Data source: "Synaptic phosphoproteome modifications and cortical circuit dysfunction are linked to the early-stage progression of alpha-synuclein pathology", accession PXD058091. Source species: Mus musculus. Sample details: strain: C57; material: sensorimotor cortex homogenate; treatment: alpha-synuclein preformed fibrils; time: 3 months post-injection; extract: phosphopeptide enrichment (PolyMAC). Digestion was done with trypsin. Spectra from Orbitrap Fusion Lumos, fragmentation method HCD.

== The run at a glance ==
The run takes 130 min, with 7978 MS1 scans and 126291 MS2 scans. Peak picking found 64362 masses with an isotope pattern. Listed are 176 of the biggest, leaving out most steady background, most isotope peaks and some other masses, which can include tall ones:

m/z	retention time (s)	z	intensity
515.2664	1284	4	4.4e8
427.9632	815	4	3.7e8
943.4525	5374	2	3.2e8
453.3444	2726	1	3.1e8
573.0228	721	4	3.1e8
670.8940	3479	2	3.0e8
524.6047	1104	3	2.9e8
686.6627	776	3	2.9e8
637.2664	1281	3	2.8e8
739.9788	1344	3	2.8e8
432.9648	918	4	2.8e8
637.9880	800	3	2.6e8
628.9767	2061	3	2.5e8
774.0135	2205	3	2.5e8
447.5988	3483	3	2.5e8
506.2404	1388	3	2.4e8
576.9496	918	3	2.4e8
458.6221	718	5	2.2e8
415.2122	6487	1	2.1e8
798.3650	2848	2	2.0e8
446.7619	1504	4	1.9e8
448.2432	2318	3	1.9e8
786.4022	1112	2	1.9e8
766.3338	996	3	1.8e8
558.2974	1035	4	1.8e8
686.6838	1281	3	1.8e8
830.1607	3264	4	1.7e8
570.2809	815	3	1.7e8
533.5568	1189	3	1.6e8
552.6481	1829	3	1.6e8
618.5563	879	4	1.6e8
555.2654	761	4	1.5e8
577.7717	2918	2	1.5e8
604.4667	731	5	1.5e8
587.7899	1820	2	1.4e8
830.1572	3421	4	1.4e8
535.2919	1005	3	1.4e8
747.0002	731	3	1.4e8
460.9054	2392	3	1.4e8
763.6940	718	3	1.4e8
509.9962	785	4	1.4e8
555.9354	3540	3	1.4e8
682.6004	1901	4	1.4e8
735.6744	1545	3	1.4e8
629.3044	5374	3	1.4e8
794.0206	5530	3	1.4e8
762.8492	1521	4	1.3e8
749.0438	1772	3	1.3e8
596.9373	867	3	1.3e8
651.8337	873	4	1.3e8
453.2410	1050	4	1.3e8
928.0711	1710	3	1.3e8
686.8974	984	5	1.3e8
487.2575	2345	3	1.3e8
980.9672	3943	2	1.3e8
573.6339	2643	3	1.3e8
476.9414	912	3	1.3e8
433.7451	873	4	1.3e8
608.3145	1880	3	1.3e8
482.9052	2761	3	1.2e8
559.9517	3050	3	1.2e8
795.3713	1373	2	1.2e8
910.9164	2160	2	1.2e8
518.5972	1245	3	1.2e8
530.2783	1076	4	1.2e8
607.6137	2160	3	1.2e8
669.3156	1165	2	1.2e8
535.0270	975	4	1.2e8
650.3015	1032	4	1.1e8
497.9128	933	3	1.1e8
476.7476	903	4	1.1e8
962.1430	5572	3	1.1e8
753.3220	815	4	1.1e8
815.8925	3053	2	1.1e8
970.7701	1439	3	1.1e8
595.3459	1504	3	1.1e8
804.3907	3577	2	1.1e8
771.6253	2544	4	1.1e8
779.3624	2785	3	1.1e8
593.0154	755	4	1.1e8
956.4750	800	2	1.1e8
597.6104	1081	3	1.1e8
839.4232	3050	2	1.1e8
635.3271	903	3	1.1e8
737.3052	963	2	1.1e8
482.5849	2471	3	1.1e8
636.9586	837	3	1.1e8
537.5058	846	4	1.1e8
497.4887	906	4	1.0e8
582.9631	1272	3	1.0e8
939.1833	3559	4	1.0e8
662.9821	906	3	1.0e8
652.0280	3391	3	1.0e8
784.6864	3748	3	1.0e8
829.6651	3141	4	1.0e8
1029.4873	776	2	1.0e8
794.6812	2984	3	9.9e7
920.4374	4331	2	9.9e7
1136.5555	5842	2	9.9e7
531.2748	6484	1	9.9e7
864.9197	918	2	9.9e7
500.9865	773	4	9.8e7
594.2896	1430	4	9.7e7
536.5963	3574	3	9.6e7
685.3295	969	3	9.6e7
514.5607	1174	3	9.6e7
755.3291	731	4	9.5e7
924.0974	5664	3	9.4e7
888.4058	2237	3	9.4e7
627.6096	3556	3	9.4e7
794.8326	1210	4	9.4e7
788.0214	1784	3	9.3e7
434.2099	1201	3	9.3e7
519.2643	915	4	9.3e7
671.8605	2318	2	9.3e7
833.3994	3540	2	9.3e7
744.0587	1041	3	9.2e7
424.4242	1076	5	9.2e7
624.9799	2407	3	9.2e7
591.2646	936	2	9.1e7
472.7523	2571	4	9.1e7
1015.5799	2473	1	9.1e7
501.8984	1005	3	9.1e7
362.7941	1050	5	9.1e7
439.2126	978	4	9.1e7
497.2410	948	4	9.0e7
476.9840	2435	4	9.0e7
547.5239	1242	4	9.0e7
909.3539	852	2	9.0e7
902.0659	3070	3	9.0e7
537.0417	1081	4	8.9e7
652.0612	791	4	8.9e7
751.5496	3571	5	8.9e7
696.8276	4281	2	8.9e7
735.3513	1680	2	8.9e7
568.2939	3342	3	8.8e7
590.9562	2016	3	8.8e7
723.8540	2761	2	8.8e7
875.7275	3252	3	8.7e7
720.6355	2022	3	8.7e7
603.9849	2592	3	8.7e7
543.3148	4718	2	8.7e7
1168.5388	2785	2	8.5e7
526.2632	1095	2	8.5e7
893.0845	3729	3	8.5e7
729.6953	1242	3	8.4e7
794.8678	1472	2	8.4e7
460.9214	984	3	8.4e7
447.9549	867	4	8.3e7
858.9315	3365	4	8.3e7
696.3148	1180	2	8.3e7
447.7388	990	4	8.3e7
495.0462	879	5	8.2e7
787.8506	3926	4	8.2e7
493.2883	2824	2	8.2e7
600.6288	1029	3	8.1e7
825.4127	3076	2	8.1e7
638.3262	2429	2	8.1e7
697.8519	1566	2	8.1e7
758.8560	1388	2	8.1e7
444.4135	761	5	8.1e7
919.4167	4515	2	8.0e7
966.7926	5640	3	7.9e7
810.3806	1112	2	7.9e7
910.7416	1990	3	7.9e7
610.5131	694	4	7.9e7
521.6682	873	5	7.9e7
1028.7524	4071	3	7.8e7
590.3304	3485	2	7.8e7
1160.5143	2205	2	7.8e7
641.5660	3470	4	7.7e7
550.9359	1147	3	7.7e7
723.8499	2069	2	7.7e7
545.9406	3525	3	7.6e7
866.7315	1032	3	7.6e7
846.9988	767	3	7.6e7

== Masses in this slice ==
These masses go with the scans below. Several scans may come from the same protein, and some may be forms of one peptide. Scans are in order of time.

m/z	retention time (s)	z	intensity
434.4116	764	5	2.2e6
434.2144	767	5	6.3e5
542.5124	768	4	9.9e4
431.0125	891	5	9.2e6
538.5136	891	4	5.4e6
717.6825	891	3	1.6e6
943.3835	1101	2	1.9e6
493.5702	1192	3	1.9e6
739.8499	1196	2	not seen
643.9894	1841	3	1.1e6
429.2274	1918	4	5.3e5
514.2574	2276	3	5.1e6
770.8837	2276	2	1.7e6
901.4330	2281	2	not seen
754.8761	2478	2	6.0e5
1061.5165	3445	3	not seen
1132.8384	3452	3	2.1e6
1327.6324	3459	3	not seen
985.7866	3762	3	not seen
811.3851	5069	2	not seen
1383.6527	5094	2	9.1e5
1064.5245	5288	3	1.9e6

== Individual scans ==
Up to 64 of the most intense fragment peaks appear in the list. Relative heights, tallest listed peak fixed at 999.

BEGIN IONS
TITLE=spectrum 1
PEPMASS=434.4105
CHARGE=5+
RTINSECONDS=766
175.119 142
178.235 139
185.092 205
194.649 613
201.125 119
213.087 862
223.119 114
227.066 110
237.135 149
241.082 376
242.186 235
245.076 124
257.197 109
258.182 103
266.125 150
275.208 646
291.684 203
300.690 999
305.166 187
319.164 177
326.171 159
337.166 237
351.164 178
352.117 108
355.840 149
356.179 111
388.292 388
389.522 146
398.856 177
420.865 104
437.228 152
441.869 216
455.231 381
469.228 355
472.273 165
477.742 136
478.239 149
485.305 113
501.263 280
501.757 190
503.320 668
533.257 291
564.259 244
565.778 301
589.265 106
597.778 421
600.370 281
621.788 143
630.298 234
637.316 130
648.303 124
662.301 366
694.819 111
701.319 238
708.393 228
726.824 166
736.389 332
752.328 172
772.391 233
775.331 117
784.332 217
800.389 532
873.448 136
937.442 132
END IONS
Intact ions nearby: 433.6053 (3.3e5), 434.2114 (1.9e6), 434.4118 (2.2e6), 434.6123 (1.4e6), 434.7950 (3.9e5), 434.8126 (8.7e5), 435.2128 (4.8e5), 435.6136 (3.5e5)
Candidate peptides: {"M(+15.99)RPYHVHQEEEDPDIKK at M+1": "95%"}
Source protein: Ras-specific guanine nucleotide-releasing factor 2 (Rasgrf2, P70392)
Fragment ions: [(275.21, "y(2)"), (388.29, "y(3)"), (194.65, "y(3)(2+)"), (503.32, "y(4)"), (600.37, "y(5)"), (300.69, "y(5)(2+)"), (564.26, "b(4)"), (701.32, "b(5)"), (351.16, "b(5)(2+)"), (800.39, "b(6)"), (937.44, "b(7)"), (469.23, "b(7)(2+)"), (533.26, "b(8)(2+)"), (355.84, "b(8)(3+)"), (597.78, "b(9)(2+)"), (398.86, "b(9)(3+)"), (662.30, "b(10)(2+)"), (441.87, "b(10)(3+)"), (726.82, "b(11)(2+)"), (784.33, "b(12)(2+)"), (257.20, "y(2)-H2O"), (258.18, "y(2)-NH3"), (485.31, "y(4)-H2O"), (291.68, "y(5)-H2O(2+)"), (478.24, "y(8)-H2O(2+)"), (736.39, "b(6)-CH4SO"), (873.45, "b(7)-CH4SO"), (589.27, "b(9)-NH3(2+)"), (775.33, "b(12)-H2O(2+)"), (772.39, "a(6)"), (185.09, "internal DP-CO"), (213.09, "internal DP"), (227.07, "internal ED-H2O"), (237.14, "internal HV"), (242.19, "internal IK"), (245.08, "internal ED"), (266.13, "internal HQ"), (326.17, "internal PDI")]

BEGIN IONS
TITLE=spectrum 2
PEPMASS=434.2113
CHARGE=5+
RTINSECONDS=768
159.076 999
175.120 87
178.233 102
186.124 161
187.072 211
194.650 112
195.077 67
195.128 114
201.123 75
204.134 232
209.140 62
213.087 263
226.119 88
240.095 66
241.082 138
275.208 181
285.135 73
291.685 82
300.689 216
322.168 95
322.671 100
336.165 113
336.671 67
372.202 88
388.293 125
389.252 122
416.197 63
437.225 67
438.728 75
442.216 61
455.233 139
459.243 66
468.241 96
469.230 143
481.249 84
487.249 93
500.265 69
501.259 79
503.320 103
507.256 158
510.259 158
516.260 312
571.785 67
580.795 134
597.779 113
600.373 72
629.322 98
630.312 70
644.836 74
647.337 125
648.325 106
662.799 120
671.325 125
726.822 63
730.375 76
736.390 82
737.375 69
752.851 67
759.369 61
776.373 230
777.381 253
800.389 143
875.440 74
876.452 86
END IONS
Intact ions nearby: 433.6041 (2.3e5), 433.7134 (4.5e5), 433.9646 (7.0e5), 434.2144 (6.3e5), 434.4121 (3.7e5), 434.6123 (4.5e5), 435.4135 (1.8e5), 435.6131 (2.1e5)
Candidate peptides: {"M(+15.99)RPYHVHQEEEDPDIKK": "99%"}
Source protein: Ras-specific guanine nucleotide-releasing factor 2 (Rasgrf2, P70392)
Fragment ions: [(275.21, "y(2)"), (388.29, "y(3)"), (194.65, "y(3)(2+)"), (503.32, "y(4)"), (600.37, "y(5)"), (300.69, "y(5)(2+)"), (487.25, "y(8)(2+)"), (800.39, "b(6)"), (469.23, "b(7)(2+)"), (597.78, "b(9)(2+)"), (726.82, "b(11)(2+)"), (291.69, "y(5)-H2O(2+)"), (500.27, "b(4)-CH4SO"), (736.39, "b(6)-CH4SO")]

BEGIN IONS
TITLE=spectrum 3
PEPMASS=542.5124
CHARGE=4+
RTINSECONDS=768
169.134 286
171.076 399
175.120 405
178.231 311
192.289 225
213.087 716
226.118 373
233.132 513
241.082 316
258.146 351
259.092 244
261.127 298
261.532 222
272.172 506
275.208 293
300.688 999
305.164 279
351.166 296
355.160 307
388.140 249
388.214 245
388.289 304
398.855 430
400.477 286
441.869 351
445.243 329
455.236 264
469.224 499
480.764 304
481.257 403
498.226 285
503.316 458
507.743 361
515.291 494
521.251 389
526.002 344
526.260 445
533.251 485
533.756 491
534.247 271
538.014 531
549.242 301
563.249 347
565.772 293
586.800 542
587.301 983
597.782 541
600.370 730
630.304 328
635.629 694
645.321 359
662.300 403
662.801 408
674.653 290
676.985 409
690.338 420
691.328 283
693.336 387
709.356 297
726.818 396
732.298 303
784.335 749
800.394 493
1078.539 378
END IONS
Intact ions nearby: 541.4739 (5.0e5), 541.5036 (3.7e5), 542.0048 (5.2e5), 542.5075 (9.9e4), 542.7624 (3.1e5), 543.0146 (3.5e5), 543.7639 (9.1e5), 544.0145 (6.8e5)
The same neutral mass as scan 2, in a different charge state and at about the same time. Shared peaks include scan 2's b(7)(2+), b(9)(2+), b(11)(2+), y(2), y(3), y(4), y(5) and y(5)(2+).
Candidate peptides: {"M(+15.99)RPYHVHQEEEDPDIKK": "99%"}
Source protein: Ras-specific guanine nucleotide-releasing factor 2 (Rasgrf2, P70392)
Fragment ions: [(275.21, "y(2)"), (388.29, "y(3)"), (503.32, "y(4)"), (600.37, "y(5)"), (300.69, "y(5)(2+)"), (351.17, "b(5)(2+)"), (800.39, "b(6)"), (469.22, "b(7)(2+)"), (533.25, "b(8)(2+)"), (597.78, "b(9)(2+)"), (398.86, "b(9)(3+)"), (662.30, "b(10)(2+)"), (441.87, "b(10)(3+)"), (726.82, "b(11)(2+)"), (784.34, "b(12)(2+)"), (538.01, "prec-H2O(4+)"), (533.76, "b(8)(2+) 13C"), (662.80, "b(10)(2+) 13C")]

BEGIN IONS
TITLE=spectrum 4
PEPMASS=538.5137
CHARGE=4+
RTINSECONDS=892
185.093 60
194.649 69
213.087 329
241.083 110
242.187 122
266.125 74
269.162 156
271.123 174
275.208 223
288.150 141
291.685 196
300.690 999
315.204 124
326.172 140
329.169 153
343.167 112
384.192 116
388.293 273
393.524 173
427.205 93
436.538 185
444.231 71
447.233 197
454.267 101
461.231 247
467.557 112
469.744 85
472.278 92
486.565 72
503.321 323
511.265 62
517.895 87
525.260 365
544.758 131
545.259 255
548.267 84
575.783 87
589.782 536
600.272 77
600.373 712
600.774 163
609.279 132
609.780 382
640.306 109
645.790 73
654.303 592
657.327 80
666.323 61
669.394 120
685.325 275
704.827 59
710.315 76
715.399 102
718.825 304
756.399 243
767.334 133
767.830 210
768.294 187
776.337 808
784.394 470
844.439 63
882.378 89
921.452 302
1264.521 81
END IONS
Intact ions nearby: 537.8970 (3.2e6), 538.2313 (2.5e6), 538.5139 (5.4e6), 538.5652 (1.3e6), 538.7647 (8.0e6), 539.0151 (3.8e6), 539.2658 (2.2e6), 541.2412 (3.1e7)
Compared with scan 2, this peptide measures about 15.99 Da lighter. Shared peaks include that scan's y(2), y(3), y(3)(2+), y(4), y(5) and y(5)(2+). Moved by the same mass, divided by the ion's charge: scan 2's b(6) to 784.39, b(7)(2+) to 461.23, b(9)(2+) to 589.78, b(11)(2+) to 718.83.
Candidate peptides: {"MRPYHVHQEEEDPDIKK": "99%"}
Source protein: Ras-specific guanine nucleotide-releasing factor 2 (Rasgrf2, P70392)
Fragment ions: [(275.21, "y(2)"), (388.29, "y(3)"), (194.65, "y(3)(2+)"), (503.32, "y(4)"), (600.37, "y(5)"), (300.69, "y(5)(2+)"), (715.40, "y(6)"), (844.44, "y(7)"), (288.15, "b(2)"), (548.27, "b(4)"), (685.33, "b(5)"), (343.17, "b(5)(2+)"), (784.39, "b(6)"), (921.45, "b(7)"), (461.23, "b(7)(2+)"), (525.26, "b(8)(2+)"), (589.78, "b(9)(2+)"), (393.52, "b(9)(3+)"), (654.30, "b(10)(2+)"), (436.54, "b(10)(3+)"), (718.83, "b(11)(2+)"), (776.34, "b(12)(2+)"), (517.90, "b(12)(3+)"), (882.38, "b(14)(2+)"), (291.69, "y(5)-H2O(2+)"), (271.12, "b(2)-NH3"), (266.13, "b(4)-NH3(2+)"), (384.19, "b(6)-NH3(2+)"), (645.79, "b(10)-NH3(2+)"), (710.32, "b(11)-NH3(2+)"), (767.33, "b(12)-H2O(2+)"), (767.83, "b(12)-NH3(2+)"), (657.33, "a(5)"), (756.40, "a(6)"), (185.09, "internal DP-CO"), (213.09, "internal DP"), (242.19, "internal IK"), (326.17, "internal PDI"), (454.27, "internal PDIK")]

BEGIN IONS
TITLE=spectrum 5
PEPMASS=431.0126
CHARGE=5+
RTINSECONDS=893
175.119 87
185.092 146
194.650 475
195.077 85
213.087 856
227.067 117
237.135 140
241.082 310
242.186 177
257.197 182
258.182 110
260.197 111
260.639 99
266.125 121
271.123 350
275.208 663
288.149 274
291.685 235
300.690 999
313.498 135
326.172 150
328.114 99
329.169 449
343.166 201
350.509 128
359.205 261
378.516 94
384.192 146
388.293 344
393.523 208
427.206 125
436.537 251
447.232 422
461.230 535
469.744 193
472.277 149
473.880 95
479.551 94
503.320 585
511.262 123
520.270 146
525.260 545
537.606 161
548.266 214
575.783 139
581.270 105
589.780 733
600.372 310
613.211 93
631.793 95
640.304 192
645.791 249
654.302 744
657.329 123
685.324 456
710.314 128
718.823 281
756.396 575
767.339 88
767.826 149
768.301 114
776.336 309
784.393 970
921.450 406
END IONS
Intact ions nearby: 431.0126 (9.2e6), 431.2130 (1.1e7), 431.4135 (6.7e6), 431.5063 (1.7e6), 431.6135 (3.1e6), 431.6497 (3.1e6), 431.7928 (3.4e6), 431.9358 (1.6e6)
The same neutral mass as scan 4, in a different charge state and at about the same time. Shared peaks include that scan's b(11)(2+), b(12)(2+), y(2), y(3), y(3)(2+), y(4), y(5) and y(5)(2+).
Candidate peptides: {"MRPYHVHQEEEDPDIKK": "99%"}
Source protein: Ras-specific guanine nucleotide-releasing factor 2 (Rasgrf2, P70392)
Fragment ions: [(275.21, "y(2)"), (388.29, "y(3)"), (194.65, "y(3)(2+)"), (503.32, "y(4)"), (600.37, "y(5)"), (300.69, "y(5)(2+)"), (288.15, "b(2)"), (548.27, "b(4)"), (685.32, "b(5)"), (343.17, "b(5)(2+)"), (784.39, "b(6)"), (921.45, "b(7)"), (461.23, "b(7)(2+)"), (525.26, "b(8)(2+)"), (350.51, "b(8)(3+)"), (589.78, "b(9)(2+)"), (393.52, "b(9)(3+)"), (654.30, "b(10)(2+)"), (436.54, "b(10)(3+)"), (718.82, "b(11)(2+)"), (479.55, "b(11)(3+)"), (776.34, "b(12)(2+)"), (257.20, "y(2)-H2O"), (258.18, "y(2)-NH3"), (291.69, "y(5)-H2O(2+)"), (271.12, "b(2)-NH3"), (266.13, "b(4)-NH3(2+)"), (581.27, "b(9)-NH3(2+)"), (645.79, "b(10)-NH3(2+)"), (710.31, "b(11)-NH3(2+)"), (767.34, "b(12)-H2O(2+)"), (767.83, "b(12)-NH3(2+)"), (520.27, "a(4)"), (657.33, "a(5)"), (756.40, "a(6)"), (185.09, "internal DP-CO"), (213.09, "internal DP"), (237.14, "internal HV"), (242.19, "internal IK"), (326.17, "internal PDI"), (328.11, "internal DPD")]

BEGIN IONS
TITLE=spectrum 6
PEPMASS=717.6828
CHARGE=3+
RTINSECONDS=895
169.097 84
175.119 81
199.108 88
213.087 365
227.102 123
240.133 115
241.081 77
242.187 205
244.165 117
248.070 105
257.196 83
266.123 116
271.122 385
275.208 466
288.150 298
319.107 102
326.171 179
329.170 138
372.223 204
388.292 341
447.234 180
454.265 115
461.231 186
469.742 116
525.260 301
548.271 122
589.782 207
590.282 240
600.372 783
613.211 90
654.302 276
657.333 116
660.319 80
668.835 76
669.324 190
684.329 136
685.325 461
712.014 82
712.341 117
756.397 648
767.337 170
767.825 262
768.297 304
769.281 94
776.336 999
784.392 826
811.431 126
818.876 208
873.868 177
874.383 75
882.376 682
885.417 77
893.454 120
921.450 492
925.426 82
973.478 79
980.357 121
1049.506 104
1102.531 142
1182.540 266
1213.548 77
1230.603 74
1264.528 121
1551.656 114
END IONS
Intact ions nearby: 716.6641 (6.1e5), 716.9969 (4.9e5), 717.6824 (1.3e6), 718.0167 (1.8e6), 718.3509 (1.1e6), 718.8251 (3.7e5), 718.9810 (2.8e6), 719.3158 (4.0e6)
Same neutral mass as scan 5, in a different charge state and at about the same time. Recurring here: scan 5's b(7)(2+), b(8)(2+), b(9)(2+), b(10)(2+), b(12)(2+), y(2), y(3) and y(5).
Candidate peptides: {"MRPYHVHQEEEDPDIKK": "99%"}
Source protein: Ras-specific guanine nucleotide-releasing factor 2 (Rasgrf2, P70392)
Fragment ions: [(275.21, "y(2)"), (388.29, "y(3)"), (600.37, "y(5)"), (973.48, "y(8)"), (1102.53, "y(9)"), (684.33, "y(11)(2+)"), (288.15, "b(2)"), (548.27, "b(4)"), (685.33, "b(5)"), (784.39, "b(6)"), (921.45, "b(7)"), (461.23, "b(7)(2+)"), (1049.51, "b(8)"), (525.26, "b(8)(2+)"), (589.78, "b(9)(2+)"), (654.30, "b(10)(2+)"), (1551.66, "b(12)"), (776.34, "b(12)(2+)"), (882.38, "b(14)(2+)"), (257.20, "y(2)-H2O"), (1213.55, "y(10)-NH3"), (271.12, "b(2)-NH3"), (266.12, "b(4)-NH3(2+)"), (767.34, "b(12)-H2O(2+)"), (767.83, "b(12)-NH3(2+)"), (873.87, "b(14)-NH3(2+)"), (657.33, "a(5)"), (756.40, "a(6)"), (893.45, "a(7)"), (712.01, "prec-NH3(3+)"), (213.09, "internal DP"), (242.19, "internal IK"), (326.17, "internal PDI"), (454.27, "internal PDIK"), (590.28, "b(9)(2+) 13C")]

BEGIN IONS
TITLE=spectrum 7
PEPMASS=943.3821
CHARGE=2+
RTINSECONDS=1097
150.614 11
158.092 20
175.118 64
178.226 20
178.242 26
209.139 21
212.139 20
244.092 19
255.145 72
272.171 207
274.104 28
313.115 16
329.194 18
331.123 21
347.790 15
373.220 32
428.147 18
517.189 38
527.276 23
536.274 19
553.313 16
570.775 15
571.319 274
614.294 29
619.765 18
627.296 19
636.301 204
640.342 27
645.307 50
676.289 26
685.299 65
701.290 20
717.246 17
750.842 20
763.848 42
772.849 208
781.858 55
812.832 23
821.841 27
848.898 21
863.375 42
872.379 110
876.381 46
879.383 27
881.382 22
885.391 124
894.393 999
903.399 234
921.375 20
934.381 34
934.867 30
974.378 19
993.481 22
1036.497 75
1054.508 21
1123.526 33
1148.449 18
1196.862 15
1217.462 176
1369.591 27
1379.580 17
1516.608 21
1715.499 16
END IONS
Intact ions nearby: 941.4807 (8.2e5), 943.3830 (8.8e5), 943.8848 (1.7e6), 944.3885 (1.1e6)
Candidate peptides: {"AGDSADMSPC(+57.02)RS(+79.97)PTTPR": "50%", "AGDSADMS(+79.97)PC(+57.02)RSPTTPR": "50%"}
Source protein: Ras-specific guanine nucleotide-releasing factor 2 (Rasgrf2, P70392)
Fragment ions (best match): [(175.12, "y(1)"), (272.17, "y(2)"), (373.22, "y(3)"), (571.32, "y(5)"), (619.77, "y(10)(2+)"), (1369.59, "y(11)"), (685.30, "y(11)(2+)"), (821.84, "y(14)(2+)"), (244.09, "b(3)"), (331.12, "b(4)"), (517.19, "b(6)"), (1148.45, "b(11)"), (158.09, "y(1)-NH3"), (255.15, "y(2)-NH3"), (553.31, "y(5)-H2O"), (640.34, "y(6)-H3PO4"), (527.28, "y(9)-H3PO4(2+)"), (570.78, "y(10)-H3PO4(2+)"), (636.30, "y(11)-H3PO4(2+)"), (676.29, "y(11)-H2O(2+)"), (772.85, "y(14)-H3PO4(2+)"), (812.83, "y(14)-H2O(2+)"), (313.12, "b(4)-H2O"), (717.25, "b(8)-H2O"), (1217.46, "b(12)-H3PO4"), (1516.61, "b(15)-H3PO4"), (894.39, "prec-H3PO4(2+)"), (934.38, "prec-H2O(2+)"), (934.87, "prec-NH3(2+)"), (274.10, "internal DSA")]

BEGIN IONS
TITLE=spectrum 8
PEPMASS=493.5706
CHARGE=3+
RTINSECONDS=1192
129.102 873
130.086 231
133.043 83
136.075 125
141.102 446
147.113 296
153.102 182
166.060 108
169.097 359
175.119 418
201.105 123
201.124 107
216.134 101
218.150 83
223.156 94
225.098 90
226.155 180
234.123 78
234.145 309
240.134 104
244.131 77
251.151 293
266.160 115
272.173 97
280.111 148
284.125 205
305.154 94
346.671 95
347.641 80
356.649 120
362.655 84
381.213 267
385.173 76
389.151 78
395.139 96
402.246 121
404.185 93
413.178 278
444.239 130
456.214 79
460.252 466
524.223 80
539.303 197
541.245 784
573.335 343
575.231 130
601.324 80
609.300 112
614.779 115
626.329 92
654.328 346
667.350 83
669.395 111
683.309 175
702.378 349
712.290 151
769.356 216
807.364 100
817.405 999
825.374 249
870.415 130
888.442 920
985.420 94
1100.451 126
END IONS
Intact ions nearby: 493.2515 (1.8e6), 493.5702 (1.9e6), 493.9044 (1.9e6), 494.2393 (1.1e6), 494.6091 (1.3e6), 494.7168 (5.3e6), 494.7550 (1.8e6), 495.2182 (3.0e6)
Candidate peptides: {"LHKDDTDIC(+57.02)FSK": "99%"}
Source protein: Ras-specific guanine nucleotide-releasing factor 2 (Rasgrf2, P70392)
Fragment ions: [(147.11, "y(1)"), (234.15, "y(2)"), (381.21, "y(3)"), (541.25, "y(4)"), (654.33, "y(5)"), (769.36, "y(6)"), (985.42, "y(8)"), (1100.45, "y(9)"), (614.78, "y(10)(2+)"), (683.31, "y(11)(2+)"), (251.15, "b(2)"), (609.30, "b(5)"), (305.15, "b(5)(2+)"), (825.37, "b(7)"), (129.10, "y(1)-H2O"), (130.09, "y(1)-NH3"), (216.13, "y(2)-H2O"), (524.22, "y(4)-NH3"), (346.67, "b(6)-H2O(2+)"), (807.36, "b(7)-H2O"), (404.19, "b(7)-H2O(2+)"), (223.16, "a(2)"), (389.15, "internal DIC(+57.02)"), (395.14, "internal C(+57.02)FS"), (133.04, "immonium C(cam)")]

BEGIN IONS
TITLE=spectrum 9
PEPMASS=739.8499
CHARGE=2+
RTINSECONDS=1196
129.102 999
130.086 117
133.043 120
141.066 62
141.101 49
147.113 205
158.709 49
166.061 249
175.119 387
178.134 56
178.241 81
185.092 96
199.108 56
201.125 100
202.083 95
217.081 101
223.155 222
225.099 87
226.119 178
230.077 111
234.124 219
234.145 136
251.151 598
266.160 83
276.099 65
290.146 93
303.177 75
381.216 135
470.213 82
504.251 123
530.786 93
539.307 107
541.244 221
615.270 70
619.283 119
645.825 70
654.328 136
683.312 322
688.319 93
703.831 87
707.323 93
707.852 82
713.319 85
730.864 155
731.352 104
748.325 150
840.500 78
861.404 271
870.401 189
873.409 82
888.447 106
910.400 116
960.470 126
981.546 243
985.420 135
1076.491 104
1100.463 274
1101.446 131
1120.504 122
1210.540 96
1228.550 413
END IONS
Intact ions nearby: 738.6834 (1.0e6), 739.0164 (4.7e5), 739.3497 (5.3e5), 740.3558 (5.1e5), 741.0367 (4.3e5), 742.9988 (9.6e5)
The same neutral mass as scan 8, at another charge and at about the same time. Recurring here: that scan's y(1), y(2), y(3), y(4), y(5), y(8), y(9) and y(11)(2+).
Candidate peptides: {"LHKDDTDIC(+57.02)FSK": "99%"}
Source protein: Ras-specific guanine nucleotide-releasing factor 2 (Rasgrf2, P70392)
Fragment ions: [(147.11, "y(1)"), (234.15, "y(2)"), (381.22, "y(3)"), (541.24, "y(4)"), (654.33, "y(5)"), (870.40, "y(7)"), (985.42, "y(8)"), (1100.46, "y(9)"), (1228.55, "y(10)"), (683.31, "y(11)(2+)"), (251.15, "b(2)"), (129.10, "y(1)-H2O"), (130.09, "y(1)-NH3"), (1210.54, "y(10)-H2O"), (223.16, "a(2)"), (133.04, "immonium C(cam)")]

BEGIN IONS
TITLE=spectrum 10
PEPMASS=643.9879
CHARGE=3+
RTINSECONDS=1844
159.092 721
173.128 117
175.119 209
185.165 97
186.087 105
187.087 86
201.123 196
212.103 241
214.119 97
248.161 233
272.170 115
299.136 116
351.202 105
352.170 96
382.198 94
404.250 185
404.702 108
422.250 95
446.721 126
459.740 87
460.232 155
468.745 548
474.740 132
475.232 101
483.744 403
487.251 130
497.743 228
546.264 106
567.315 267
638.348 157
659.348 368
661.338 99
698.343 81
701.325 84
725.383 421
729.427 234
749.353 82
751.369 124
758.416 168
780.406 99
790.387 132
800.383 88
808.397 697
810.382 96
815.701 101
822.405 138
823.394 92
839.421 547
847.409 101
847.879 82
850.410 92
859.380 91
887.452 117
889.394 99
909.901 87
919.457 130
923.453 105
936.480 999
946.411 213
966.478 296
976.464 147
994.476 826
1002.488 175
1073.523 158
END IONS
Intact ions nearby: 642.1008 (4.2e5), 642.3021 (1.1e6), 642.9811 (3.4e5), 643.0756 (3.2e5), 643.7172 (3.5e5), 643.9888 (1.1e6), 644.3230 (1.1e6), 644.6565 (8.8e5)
Candidate peptides: {"KGVHAEEGWPNSAYGVTK": "99%"}
Source protein: Carbonyl reductase [NADPH] 1 (Cbr1, P48758)
Fragment ions: [(248.16, "y(2)"), (404.25, "y(4)"), (567.32, "y(5)"), (638.35, "y(6)"), (725.38, "y(7)"), (839.42, "y(8)"), (936.48, "y(9)"), (468.75, "y(9)(2+)"), (823.39, "y(15)(2+)"), (422.25, "b(4)"), (751.37, "b(7)"), (808.40, "b(8)"), (404.70, "b(8)(2+)"), (994.48, "b(9)"), (497.74, "b(9)(2+)"), (546.26, "b(10)(2+)"), (822.41, "y(8)-NH3"), (919.46, "y(9)-NH3"), (459.74, "y(9)-H2O(2+)"), (460.23, "y(9)-NH3(2+)"), (790.39, "b(8)-H2O"), (976.46, "b(9)-H2O"), (1073.52, "b(10)-H2O"), (780.41, "a(8)"), (966.48, "a(9)"), (173.13, "internal VT-CO"), (201.12, "internal VT"), (212.10, "internal PN"), (299.14, "internal PNS"), (159.09, "immonium W")]

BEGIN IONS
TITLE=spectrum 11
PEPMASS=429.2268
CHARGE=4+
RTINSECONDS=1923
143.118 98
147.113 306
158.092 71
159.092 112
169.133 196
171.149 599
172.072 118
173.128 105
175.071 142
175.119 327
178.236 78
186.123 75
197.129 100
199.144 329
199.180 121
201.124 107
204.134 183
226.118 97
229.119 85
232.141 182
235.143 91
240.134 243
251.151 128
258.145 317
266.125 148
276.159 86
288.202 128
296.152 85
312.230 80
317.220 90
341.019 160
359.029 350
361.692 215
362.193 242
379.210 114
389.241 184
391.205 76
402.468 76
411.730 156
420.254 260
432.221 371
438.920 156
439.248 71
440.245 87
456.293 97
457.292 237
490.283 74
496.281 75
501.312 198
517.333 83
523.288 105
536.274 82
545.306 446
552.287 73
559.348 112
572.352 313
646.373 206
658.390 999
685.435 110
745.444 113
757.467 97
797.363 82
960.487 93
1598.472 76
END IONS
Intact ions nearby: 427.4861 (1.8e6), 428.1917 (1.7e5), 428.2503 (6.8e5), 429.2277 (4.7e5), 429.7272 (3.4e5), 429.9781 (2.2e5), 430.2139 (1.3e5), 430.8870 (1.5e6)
Candidate peptides: {"DSLHQPQYVEKLEK": "70%", "DSLHQPQYVEKIEK": "15%"}
Source protein: Ubiquitin carboxyl-terminal hydrolase 9X (Usp9x, P70398) (or a close relative)
Fragment ions (best match): [(147.11, "y(1)"), (276.16, "y(2)"), (389.24, "y(3)"), (517.33, "y(4)"), (646.37, "y(5)"), (745.44, "y(6)"), (258.15, "y(2)-H2O"), (175.07, "a(2)")]

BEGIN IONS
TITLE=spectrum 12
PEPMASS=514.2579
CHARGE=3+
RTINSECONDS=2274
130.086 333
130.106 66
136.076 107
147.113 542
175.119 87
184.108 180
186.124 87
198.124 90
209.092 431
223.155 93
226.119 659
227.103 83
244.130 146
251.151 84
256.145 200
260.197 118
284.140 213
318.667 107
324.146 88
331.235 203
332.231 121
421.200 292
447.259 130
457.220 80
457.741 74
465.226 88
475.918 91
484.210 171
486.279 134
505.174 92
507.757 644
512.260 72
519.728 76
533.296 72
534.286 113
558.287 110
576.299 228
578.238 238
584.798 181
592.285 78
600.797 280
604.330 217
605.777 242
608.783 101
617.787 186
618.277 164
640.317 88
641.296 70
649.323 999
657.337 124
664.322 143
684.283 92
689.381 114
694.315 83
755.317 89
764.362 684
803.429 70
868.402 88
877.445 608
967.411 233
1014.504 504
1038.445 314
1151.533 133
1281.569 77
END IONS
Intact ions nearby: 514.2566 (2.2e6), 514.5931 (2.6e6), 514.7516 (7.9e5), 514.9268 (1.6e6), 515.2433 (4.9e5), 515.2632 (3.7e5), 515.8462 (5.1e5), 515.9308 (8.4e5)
Candidate peptides: {"DKPWHIC(+57.02)ASDAIK": "99%"}
Source protein: ADP-ribosylation factor-like protein 6 (Arl6, O88848)
Fragment ions: [(147.11, "y(1)"), (260.20, "y(2)"), (331.24, "y(3)"), (533.30, "y(5)"), (604.33, "y(6)"), (764.36, "y(7)"), (877.45, "y(8)"), (1014.50, "y(9)"), (507.76, "y(9)(2+)"), (600.80, "y(10)(2+)"), (649.32, "y(11)(2+)"), (475.92, "y(12)(3+)"), (244.13, "b(2)"), (664.32, "b(5)"), (605.78, "b(10)(2+)"), (1281.57, "b(11)"), (641.30, "b(11)(2+)"), (130.09, "y(1)-NH3"), (592.29, "y(10)-NH3(2+)"), (640.32, "y(11)-H2O(2+)"), (226.12, "b(2)-H2O"), (227.10, "b(2)-NH3"), (223.16, "internal HI-CO"), (251.15, "internal HI"), (256.15, "internal PW-CO"), (284.14, "internal PW"), (324.15, "internal WH"), (421.20, "internal PWH"), (534.29, "internal PWHI"), (694.32, "internal PWHIC(+57.02)")]

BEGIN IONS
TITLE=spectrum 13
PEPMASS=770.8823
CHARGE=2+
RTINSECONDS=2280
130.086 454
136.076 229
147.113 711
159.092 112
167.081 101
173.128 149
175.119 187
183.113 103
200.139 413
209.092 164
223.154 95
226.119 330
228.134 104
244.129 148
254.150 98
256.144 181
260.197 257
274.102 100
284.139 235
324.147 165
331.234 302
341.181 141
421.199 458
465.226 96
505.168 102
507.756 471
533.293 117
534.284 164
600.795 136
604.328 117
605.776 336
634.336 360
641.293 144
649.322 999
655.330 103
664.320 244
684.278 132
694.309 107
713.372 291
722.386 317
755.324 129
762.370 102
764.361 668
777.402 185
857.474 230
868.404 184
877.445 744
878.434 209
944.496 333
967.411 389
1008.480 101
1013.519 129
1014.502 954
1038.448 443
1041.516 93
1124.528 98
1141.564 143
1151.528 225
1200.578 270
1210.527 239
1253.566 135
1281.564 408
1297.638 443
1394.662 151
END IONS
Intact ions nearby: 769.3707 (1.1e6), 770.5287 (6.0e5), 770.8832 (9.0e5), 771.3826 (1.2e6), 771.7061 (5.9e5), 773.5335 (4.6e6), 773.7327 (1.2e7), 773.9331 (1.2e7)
Same neutral mass as scan 12, in a different charge state and at about the same time. Shared peaks include that scan's y(5), y(6), y(7), y(8), y(9), y(9)(2+), y(10)(2+) and y(11)(2+).
Candidate peptides: {"DKPWHIC(+57.02)ASDAIK": "99%"}
Source protein: ADP-ribosylation factor-like protein 6 (Arl6, O88848)
Fragment ions: [(147.11, "y(1)"), (260.20, "y(2)"), (331.23, "y(3)"), (533.29, "y(5)"), (604.33, "y(6)"), (764.36, "y(7)"), (877.45, "y(8)"), (1014.50, "y(9)"), (507.76, "y(9)(2+)"), (1200.58, "y(10)"), (600.80, "y(10)(2+)"), (1297.64, "y(11)"), (649.32, "y(11)(2+)"), (713.37, "y(12)(2+)"), (244.13, "b(2)"), (341.18, "b(3)"), (664.32, "b(5)"), (777.40, "b(6)"), (1008.48, "b(8)"), (1210.53, "b(10)"), (605.78, "b(10)(2+)"), (1281.56, "b(11)"), (641.29, "b(11)(2+)"), (1394.66, "b(12)"), (130.09, "y(1)-NH3"), (226.12, "b(2)-H2O"), (1253.57, "a(11)"), (762.37, "prec-NH3(2+)"), (256.14, "internal PW-CO"), (274.10, "internal ASD"), (284.14, "internal PW"), (324.15, "internal WH"), (421.20, "internal PWH"), (534.28, "internal PWHI"), (694.31, "internal PWHIC(+57.02)"), (159.09, "immonium W")]

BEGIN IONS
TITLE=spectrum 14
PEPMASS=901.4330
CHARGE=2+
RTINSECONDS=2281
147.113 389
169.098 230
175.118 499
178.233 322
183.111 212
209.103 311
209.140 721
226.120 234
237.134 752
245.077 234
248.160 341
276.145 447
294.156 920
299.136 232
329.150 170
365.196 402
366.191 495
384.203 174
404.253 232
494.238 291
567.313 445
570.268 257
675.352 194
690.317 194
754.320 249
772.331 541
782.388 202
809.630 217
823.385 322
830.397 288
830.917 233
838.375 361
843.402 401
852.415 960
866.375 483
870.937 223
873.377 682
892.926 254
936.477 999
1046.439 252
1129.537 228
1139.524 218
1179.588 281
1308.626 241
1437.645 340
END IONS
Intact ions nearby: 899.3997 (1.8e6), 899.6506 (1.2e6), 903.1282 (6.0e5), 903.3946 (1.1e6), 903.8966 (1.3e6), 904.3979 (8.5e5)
Relative to scan 10, the neutral mass is about 128.09 Da lighter. Recurring here: scan 10's y(2), y(4), y(5), y(9) and y(15)(2+). Shifted by that mass: scan 10's b(4) to 294.16 (b(3) here), b(9) to 866.38 (b(8) here).
Candidate peptides: {"GVHAEEGWPNSAYGVTK": "99%"}
Source protein: Carbonyl reductase [NADPH] 1 (Cbr1, P48758)
Fragment ions: [(147.11, "y(1)"), (248.16, "y(2)"), (404.25, "y(4)"), (567.31, "y(5)"), (936.48, "y(9)"), (1179.59, "y(11)"), (1308.63, "y(12)"), (1437.65, "y(13)"), (823.39, "y(15)(2+)"), (294.16, "b(3)"), (365.20, "b(4)"), (494.24, "b(5)"), (866.38, "b(8)"), (276.15, "b(3)-H2O"), (892.93, "prec-NH3(2+)"), (299.14, "internal PNS")]

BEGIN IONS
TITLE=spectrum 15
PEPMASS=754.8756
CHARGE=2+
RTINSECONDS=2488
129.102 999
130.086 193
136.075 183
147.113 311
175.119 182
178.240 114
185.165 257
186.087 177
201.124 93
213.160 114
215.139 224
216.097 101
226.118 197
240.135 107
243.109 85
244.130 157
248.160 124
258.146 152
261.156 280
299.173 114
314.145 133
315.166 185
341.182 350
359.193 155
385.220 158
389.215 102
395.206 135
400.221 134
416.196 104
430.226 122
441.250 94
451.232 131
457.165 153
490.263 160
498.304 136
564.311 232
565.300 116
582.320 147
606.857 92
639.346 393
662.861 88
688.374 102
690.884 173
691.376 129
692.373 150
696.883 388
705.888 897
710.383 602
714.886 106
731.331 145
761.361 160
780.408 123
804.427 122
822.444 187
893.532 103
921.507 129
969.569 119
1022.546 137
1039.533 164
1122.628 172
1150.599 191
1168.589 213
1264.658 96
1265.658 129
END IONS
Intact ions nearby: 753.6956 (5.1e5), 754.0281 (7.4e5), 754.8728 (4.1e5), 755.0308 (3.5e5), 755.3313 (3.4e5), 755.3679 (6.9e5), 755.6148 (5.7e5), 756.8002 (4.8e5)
Candidate peptides: {"(+42.01)-SS(+79.97)SRPVALVTGANK": "50%", "(+42.01)-S(+79.97)SSRPVALVTGANK": "45%"}
Source protein: Carbonyl reductase [NADPH] 1 (Cbr1, P48758)
Fragment ions (best match): [(147.11, "y(1)"), (261.16, "y(2)"), (389.22, "y(4)"), (490.26, "y(5)"), (969.57, "y(10)"), (606.86, "y(12)(2+)"), (129.10, "y(1)-H2O"), (130.09, "y(1)-NH3"), (244.13, "y(2)-NH3"), (315.17, "y(3)-NH3"), (822.44, "b(8)-H3PO4"), (921.51, "b(9)-H3PO4"), (1264.66, "b(13)-H3PO4"), (705.89, "prec-H3PO4(2+)"), (240.14, "internal VTG-H2O"), (243.11, "internal GAN"), (258.15, "internal VTG"), (1265.66, "b(13)-H3PO4 13C")]

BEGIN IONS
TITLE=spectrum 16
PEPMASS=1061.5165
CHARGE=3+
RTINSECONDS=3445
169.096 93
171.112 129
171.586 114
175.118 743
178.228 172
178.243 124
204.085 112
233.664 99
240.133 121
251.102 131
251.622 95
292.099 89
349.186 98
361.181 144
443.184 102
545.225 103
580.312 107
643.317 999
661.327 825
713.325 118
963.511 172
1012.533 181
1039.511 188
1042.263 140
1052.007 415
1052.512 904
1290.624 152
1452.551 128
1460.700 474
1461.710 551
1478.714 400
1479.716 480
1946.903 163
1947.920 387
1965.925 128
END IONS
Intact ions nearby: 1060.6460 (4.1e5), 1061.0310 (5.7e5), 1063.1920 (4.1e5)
Candidate peptides: no peptide assigned

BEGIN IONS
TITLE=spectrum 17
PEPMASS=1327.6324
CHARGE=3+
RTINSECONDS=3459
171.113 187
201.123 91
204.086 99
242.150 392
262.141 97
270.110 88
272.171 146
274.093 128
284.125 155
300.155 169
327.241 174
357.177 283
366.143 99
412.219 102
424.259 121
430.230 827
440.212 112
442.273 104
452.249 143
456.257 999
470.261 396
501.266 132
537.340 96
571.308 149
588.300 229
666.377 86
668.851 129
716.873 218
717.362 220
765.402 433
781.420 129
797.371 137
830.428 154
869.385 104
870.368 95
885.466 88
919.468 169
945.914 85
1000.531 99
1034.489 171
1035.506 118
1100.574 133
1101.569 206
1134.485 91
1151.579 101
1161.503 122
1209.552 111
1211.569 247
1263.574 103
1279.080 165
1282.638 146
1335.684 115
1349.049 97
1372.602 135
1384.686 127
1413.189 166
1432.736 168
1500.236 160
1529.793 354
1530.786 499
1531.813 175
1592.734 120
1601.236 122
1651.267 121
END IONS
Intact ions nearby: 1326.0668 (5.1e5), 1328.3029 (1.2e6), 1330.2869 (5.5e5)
Candidate peptides: {"IGALDLTNSSSSSSPTTTTHSPAAS(+79.97)PPPHTAVLESAPADK": "40%", "IGALDLTNSSSSSS(+79.97)PTTTTHSPAASPPPHTAVLESAPADK": "15%", "IGALDLTNSSSSSSPTTTTHS(+79.97)PAASPPPHTAVLESAPADK": "15%"}
Source protein: Ras-specific guanine nucleotide-releasing factor 2 (Rasgrf2, P70392), if the peptide is right
Fragment ions (best match): [(262.14, "y(2)"), (430.23, "y(4)"), (501.27, "y(5)"), (588.30, "y(6)"), (830.43, "y(8)"), (1000.53, "y(10)"), (1101.57, "y(11)"), (1335.68, "y(13)"), (1432.74, "y(14)"), (716.87, "y(14)(2+)"), (1529.79, "y(15)"), (765.40, "y(15)(2+)"), (171.11, "b(2)"), (242.15, "b(3)"), (470.26, "b(5)"), (885.47, "b(9)"), (412.22, "y(4)-H2O"), (919.47, "y(19)-H3PO4(2+)"), (452.25, "b(5)-H2O"), (666.38, "b(7)-H2O"), (781.42, "b(8)-NH3"), (284.13, "internal PAD"), (300.16, "internal ALD"), (357.18, "internal GALD"), (1530.79, "y(15) 13C")]

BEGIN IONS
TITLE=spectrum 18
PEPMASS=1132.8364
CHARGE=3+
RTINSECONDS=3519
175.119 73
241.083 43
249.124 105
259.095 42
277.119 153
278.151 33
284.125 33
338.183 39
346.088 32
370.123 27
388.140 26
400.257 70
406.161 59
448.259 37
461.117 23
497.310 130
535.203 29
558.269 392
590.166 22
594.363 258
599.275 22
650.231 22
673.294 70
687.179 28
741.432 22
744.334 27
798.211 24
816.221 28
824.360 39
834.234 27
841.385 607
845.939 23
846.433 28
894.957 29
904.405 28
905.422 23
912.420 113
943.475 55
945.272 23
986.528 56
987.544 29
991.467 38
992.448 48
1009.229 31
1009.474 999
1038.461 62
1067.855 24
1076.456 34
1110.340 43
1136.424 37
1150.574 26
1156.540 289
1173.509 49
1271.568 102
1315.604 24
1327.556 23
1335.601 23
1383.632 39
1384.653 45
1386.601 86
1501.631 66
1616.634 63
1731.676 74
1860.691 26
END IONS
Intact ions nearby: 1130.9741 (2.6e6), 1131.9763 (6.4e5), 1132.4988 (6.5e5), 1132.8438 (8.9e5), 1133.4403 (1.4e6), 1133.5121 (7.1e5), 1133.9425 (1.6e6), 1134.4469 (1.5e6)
Candidate peptides: {"RTSLDSGHS(+79.97)DPPT(+79.97)PPPPLPLPGDEGGSPASGSR at M+1": "20%", "RTS(+79.97)LDSGHSDPPT(+79.97)PPPPLPLPGDEGGSPASGSR at M+1": "20%", "RTSLDS(+79.97)GHSDPPT(+79.97)PPPPLPLPGDEGGSPASGSR at M+1": "15%", "RT(+79.97)SLDSGHSDPPT(+79.97)PPPPLPLPGDEGGSPASGSR at M+1": "15%"}
Source protein: Junctophilin-4 (Jph4, Q80WT0), if the peptide is right
Fragment ions (best match): [(175.12, "y(1)"), (904.41, "y(10)"), (1076.46, "y(12)"), (1173.51, "y(13)"), (1383.63, "y(15)"), (845.94, "y(18)(2+)"), (1271.57, "y(25)(2+)"), (1136.42, "b(10)"), (278.15, "b(5)-H2O(2+)"), (1038.46, "b(10)-H3PO4")]

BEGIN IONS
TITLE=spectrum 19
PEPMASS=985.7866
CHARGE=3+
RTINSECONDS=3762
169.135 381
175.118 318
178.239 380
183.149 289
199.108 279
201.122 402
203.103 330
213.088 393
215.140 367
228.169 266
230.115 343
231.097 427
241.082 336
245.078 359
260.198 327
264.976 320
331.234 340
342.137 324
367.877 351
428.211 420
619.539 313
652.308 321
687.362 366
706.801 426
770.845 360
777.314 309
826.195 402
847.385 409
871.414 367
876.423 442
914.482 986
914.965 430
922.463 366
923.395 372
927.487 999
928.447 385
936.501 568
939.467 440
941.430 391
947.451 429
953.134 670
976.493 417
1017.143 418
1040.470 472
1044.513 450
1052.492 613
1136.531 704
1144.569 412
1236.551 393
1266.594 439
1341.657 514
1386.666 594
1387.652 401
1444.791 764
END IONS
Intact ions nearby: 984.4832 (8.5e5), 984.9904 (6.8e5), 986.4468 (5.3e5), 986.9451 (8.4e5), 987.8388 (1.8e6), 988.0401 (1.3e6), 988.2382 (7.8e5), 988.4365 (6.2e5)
Candidate peptides: no reliable match

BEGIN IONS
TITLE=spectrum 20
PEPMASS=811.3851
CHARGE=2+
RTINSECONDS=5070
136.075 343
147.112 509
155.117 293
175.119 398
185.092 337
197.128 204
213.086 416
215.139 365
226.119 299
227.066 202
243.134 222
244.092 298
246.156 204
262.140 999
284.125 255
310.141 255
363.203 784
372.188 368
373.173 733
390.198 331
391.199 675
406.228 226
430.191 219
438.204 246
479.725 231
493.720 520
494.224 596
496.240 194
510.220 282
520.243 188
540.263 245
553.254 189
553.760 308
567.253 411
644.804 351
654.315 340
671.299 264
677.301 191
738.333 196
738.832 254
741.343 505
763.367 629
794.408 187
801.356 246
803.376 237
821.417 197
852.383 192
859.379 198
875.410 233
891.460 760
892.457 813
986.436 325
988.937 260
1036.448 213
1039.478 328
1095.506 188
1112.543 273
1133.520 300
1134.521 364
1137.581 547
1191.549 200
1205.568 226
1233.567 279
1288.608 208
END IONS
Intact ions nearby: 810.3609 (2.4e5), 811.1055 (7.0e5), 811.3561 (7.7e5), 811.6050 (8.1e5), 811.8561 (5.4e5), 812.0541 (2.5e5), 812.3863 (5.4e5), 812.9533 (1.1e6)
Candidate peptides: {"PPDAEGPHGQFVQDK": "99%"}
Source protein: Carbonyl reductase [NADPH] 1 (Cbr1, P48758)
Fragment ions: [(147.11, "y(1)"), (262.14, "y(2)"), (390.20, "y(3)"), (821.42, "y(7)"), (1112.54, "y(10)"), (310.14, "b(3)"), (510.22, "b(5)"), (801.36, "b(8)"), (986.44, "b(10)"), (493.72, "b(10)(2+)"), (567.25, "b(11)(2+)"), (738.33, "b(14)(2+)"), (372.19, "y(3)-H2O"), (373.17, "y(3)-NH3"), (284.13, "internal PDA"), (494.22, "b(10)(2+) 13C"), (738.83, "b(14)(2+) 13C")]

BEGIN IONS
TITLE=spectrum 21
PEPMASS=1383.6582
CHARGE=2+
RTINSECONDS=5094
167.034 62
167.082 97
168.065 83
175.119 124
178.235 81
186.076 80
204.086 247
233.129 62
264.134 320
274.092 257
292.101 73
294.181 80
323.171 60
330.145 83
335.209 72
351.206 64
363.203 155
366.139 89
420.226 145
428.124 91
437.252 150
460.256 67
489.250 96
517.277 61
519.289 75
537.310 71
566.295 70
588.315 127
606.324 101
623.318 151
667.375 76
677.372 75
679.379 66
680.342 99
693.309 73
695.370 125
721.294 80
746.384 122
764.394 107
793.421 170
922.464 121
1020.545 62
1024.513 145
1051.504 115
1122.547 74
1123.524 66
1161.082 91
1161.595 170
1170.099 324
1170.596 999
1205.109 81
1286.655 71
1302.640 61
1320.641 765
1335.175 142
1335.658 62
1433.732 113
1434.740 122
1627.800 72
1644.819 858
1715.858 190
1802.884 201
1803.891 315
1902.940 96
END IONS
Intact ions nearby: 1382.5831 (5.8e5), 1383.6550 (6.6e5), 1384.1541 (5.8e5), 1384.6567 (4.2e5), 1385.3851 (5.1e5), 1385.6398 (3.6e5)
Candidate peptides: {"YPS(+79.97)PPVGSVSAPNLPTAEENLEYVR": "99%"}
Source protein: Crk-like protein (Crkl, P47941)
Fragment ions: [(175.12, "y(1)"), (437.25, "y(3)"), (566.30, "y(4)"), (679.38, "y(5)"), (793.42, "y(6)"), (922.46, "y(7)"), (1051.50, "y(8)"), (1122.55, "y(9)"), (1320.64, "y(11)"), (1433.73, "y(12)"), (1644.82, "y(14)"), (1715.86, "y(15)"), (1802.88, "y(16)"), (1170.10, "y(22)(2+)"), (428.12, "b(3)"), (721.29, "b(6)"), (420.23, "y(3)-NH3"), (1302.64, "y(11)-H2O"), (1627.80, "y(14)-NH3"), (1161.08, "y(22)-H2O(2+)"), (1161.60, "y(22)-NH3(2+)"), (330.15, "b(3)-H3PO4"), (623.32, "b(6)-H3PO4"), (680.34, "b(7)-H3PO4"), (1024.51, "b(11)-H3PO4"), (233.13, "a(2)"), (294.18, "internal PPV"), (351.21, "internal PPVG"), (1434.74, "y(12) 13C"), (1803.89, "y(16) 13C")]

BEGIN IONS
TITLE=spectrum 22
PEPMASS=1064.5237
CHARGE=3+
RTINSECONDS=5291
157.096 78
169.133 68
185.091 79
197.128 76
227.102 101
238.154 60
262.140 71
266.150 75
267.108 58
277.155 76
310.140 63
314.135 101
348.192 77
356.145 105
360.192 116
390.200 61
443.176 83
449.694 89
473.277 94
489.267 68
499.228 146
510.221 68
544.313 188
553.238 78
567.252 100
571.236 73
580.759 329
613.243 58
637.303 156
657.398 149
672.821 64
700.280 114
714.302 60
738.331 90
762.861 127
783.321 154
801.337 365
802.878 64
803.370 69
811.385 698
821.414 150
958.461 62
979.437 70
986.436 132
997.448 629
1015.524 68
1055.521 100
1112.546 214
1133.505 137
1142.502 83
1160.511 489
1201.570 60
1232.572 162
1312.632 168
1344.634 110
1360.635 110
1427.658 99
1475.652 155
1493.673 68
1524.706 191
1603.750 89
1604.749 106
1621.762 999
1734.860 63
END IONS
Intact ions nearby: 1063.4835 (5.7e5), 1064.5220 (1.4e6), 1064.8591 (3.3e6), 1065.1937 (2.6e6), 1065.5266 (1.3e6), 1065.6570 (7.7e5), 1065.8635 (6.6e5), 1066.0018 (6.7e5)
Candidate peptides: {"PSEEGAETPVYLALLPPDAEGPHGQFVQDK": "40%", "SPEEGAETPVYLALLPPDAEGPHGQFVQDK": "35%"}
Fragment ions (best match): [(262.14, "y(2)"), (390.20, "y(3)"), (489.27, "y(4)"), (821.41, "y(7)"), (1055.52, "y(9)"), (1112.55, "y(10)"), (1312.63, "y(12)"), (1427.66, "y(13)"), (1524.71, "y(14)"), (762.86, "y(14)(2+)"), (1621.76, "y(15)"), (811.39, "y(15)(2+)"), (1734.86, "y(16)"), (185.09, "b(2)"), (314.14, "b(3)"), (443.18, "b(4)"), (571.24, "b(6)"), (700.28, "b(7)"), (997.45, "b(10)"), (1160.51, "b(11)"), (1344.63, "b(13)"), (1603.75, "y(15)-H2O"), (1604.75, "y(15)-NH3"), (802.88, "y(15)-NH3(2+)"), (783.32, "b(8)-H2O"), (979.44, "b(10)-H2O"), (1142.50, "b(11)-H2O"), (157.10, "a(2)"), (169.13, "internal PV-CO"), (197.13, "internal PV"), (277.16, "internal YL"), (310.14, "internal PPD"), (348.19, "internal YLA"), (360.19, "internal PVY"), (473.28, "internal PVYL"), (510.22, "internal PPDAE"), (544.31, "internal PVYLA"), (657.40, "internal PVYLAL")]

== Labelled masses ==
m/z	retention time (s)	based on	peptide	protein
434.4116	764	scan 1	M(+15.99)RPYHVHQEEEDPDIKK at M+1	Rasgrf2
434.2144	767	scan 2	M(+15.99)RPYHVHQEEEDPDIKK	Rasgrf2
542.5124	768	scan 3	M(+15.99)RPYHVHQEEEDPDIKK	Rasgrf2
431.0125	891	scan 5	MRPYHVHQEEEDPDIKK	Rasgrf2
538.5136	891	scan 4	MRPYHVHQEEEDPDIKK	Rasgrf2
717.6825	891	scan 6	MRPYHVHQEEEDPDIKK	Rasgrf2
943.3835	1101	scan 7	AGDSADMSPC(+57.02)RS(+79.97)PTTPR (site uncertain)	Rasgrf2
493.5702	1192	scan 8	LHKDDTDIC(+57.02)FSK	Rasgrf2
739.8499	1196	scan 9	LHKDDTDIC(+57.02)FSK	Rasgrf2
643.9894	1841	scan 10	KGVHAEEGWPNSAYGVTK	Cbr1
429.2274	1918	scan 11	DSLHQPQYVEKLEK (I or L uncertain)	Usp9x (or a close relative)
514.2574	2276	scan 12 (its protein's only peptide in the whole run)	DKPWHIC(+57.02)ASDAIK	Arl6 (rests on one peptide)
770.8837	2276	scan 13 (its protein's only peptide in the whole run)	DKPWHIC(+57.02)ASDAIK	Arl6 (rests on one peptide)
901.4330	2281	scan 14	GVHAEEGWPNSAYGVTK	Cbr1
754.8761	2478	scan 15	(+42.01)-SS(+79.97)SRPVALVTGANK (site uncertain)	Cbr1
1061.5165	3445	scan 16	unassigned	-
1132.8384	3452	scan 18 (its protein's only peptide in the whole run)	RTSLDSGHS(+79.97)DPPT(+79.97)PPPPLPLPGDEGGSPASGSR at M+1 (only a guess)	Jph4, if the peptide is right (rests on one peptide)
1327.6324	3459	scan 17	IGALDLTNSSSSSSPTTTTHSPAAS(+79.97)PPPHTAVLESAPADK (only a guess)	Rasgrf2, if the peptide is right
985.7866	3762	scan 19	unassigned	-
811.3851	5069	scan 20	PPDAEGPHGQFVQDK	Cbr1
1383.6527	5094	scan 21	YPS(+79.97)PPVGSVSAPNLPTAEENLEYVR	Crkl
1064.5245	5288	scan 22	PSEEGAETPVYLALLPPDAEGPHGQFVQDK (only a guess)	-

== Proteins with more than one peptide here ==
- Scans 1, 2, 3, 4, 5, 6, 7, 8 and 9: 3 peptides of Ras-specific guanine nucleotide-releasing factor 2 (Rasgrf2, P70392). These scans cover residues 192-208, 618-629 and 794-810 of its 1189 residues. Scan 17 may belong here too.
- Scans 10, 14, 15 and 20: 4 peptides of Carbonyl reductase [NADPH] 1 (Cbr1, P48758). These scans cover residues 2-15, 181-198 and 258-272 of its 277 residues.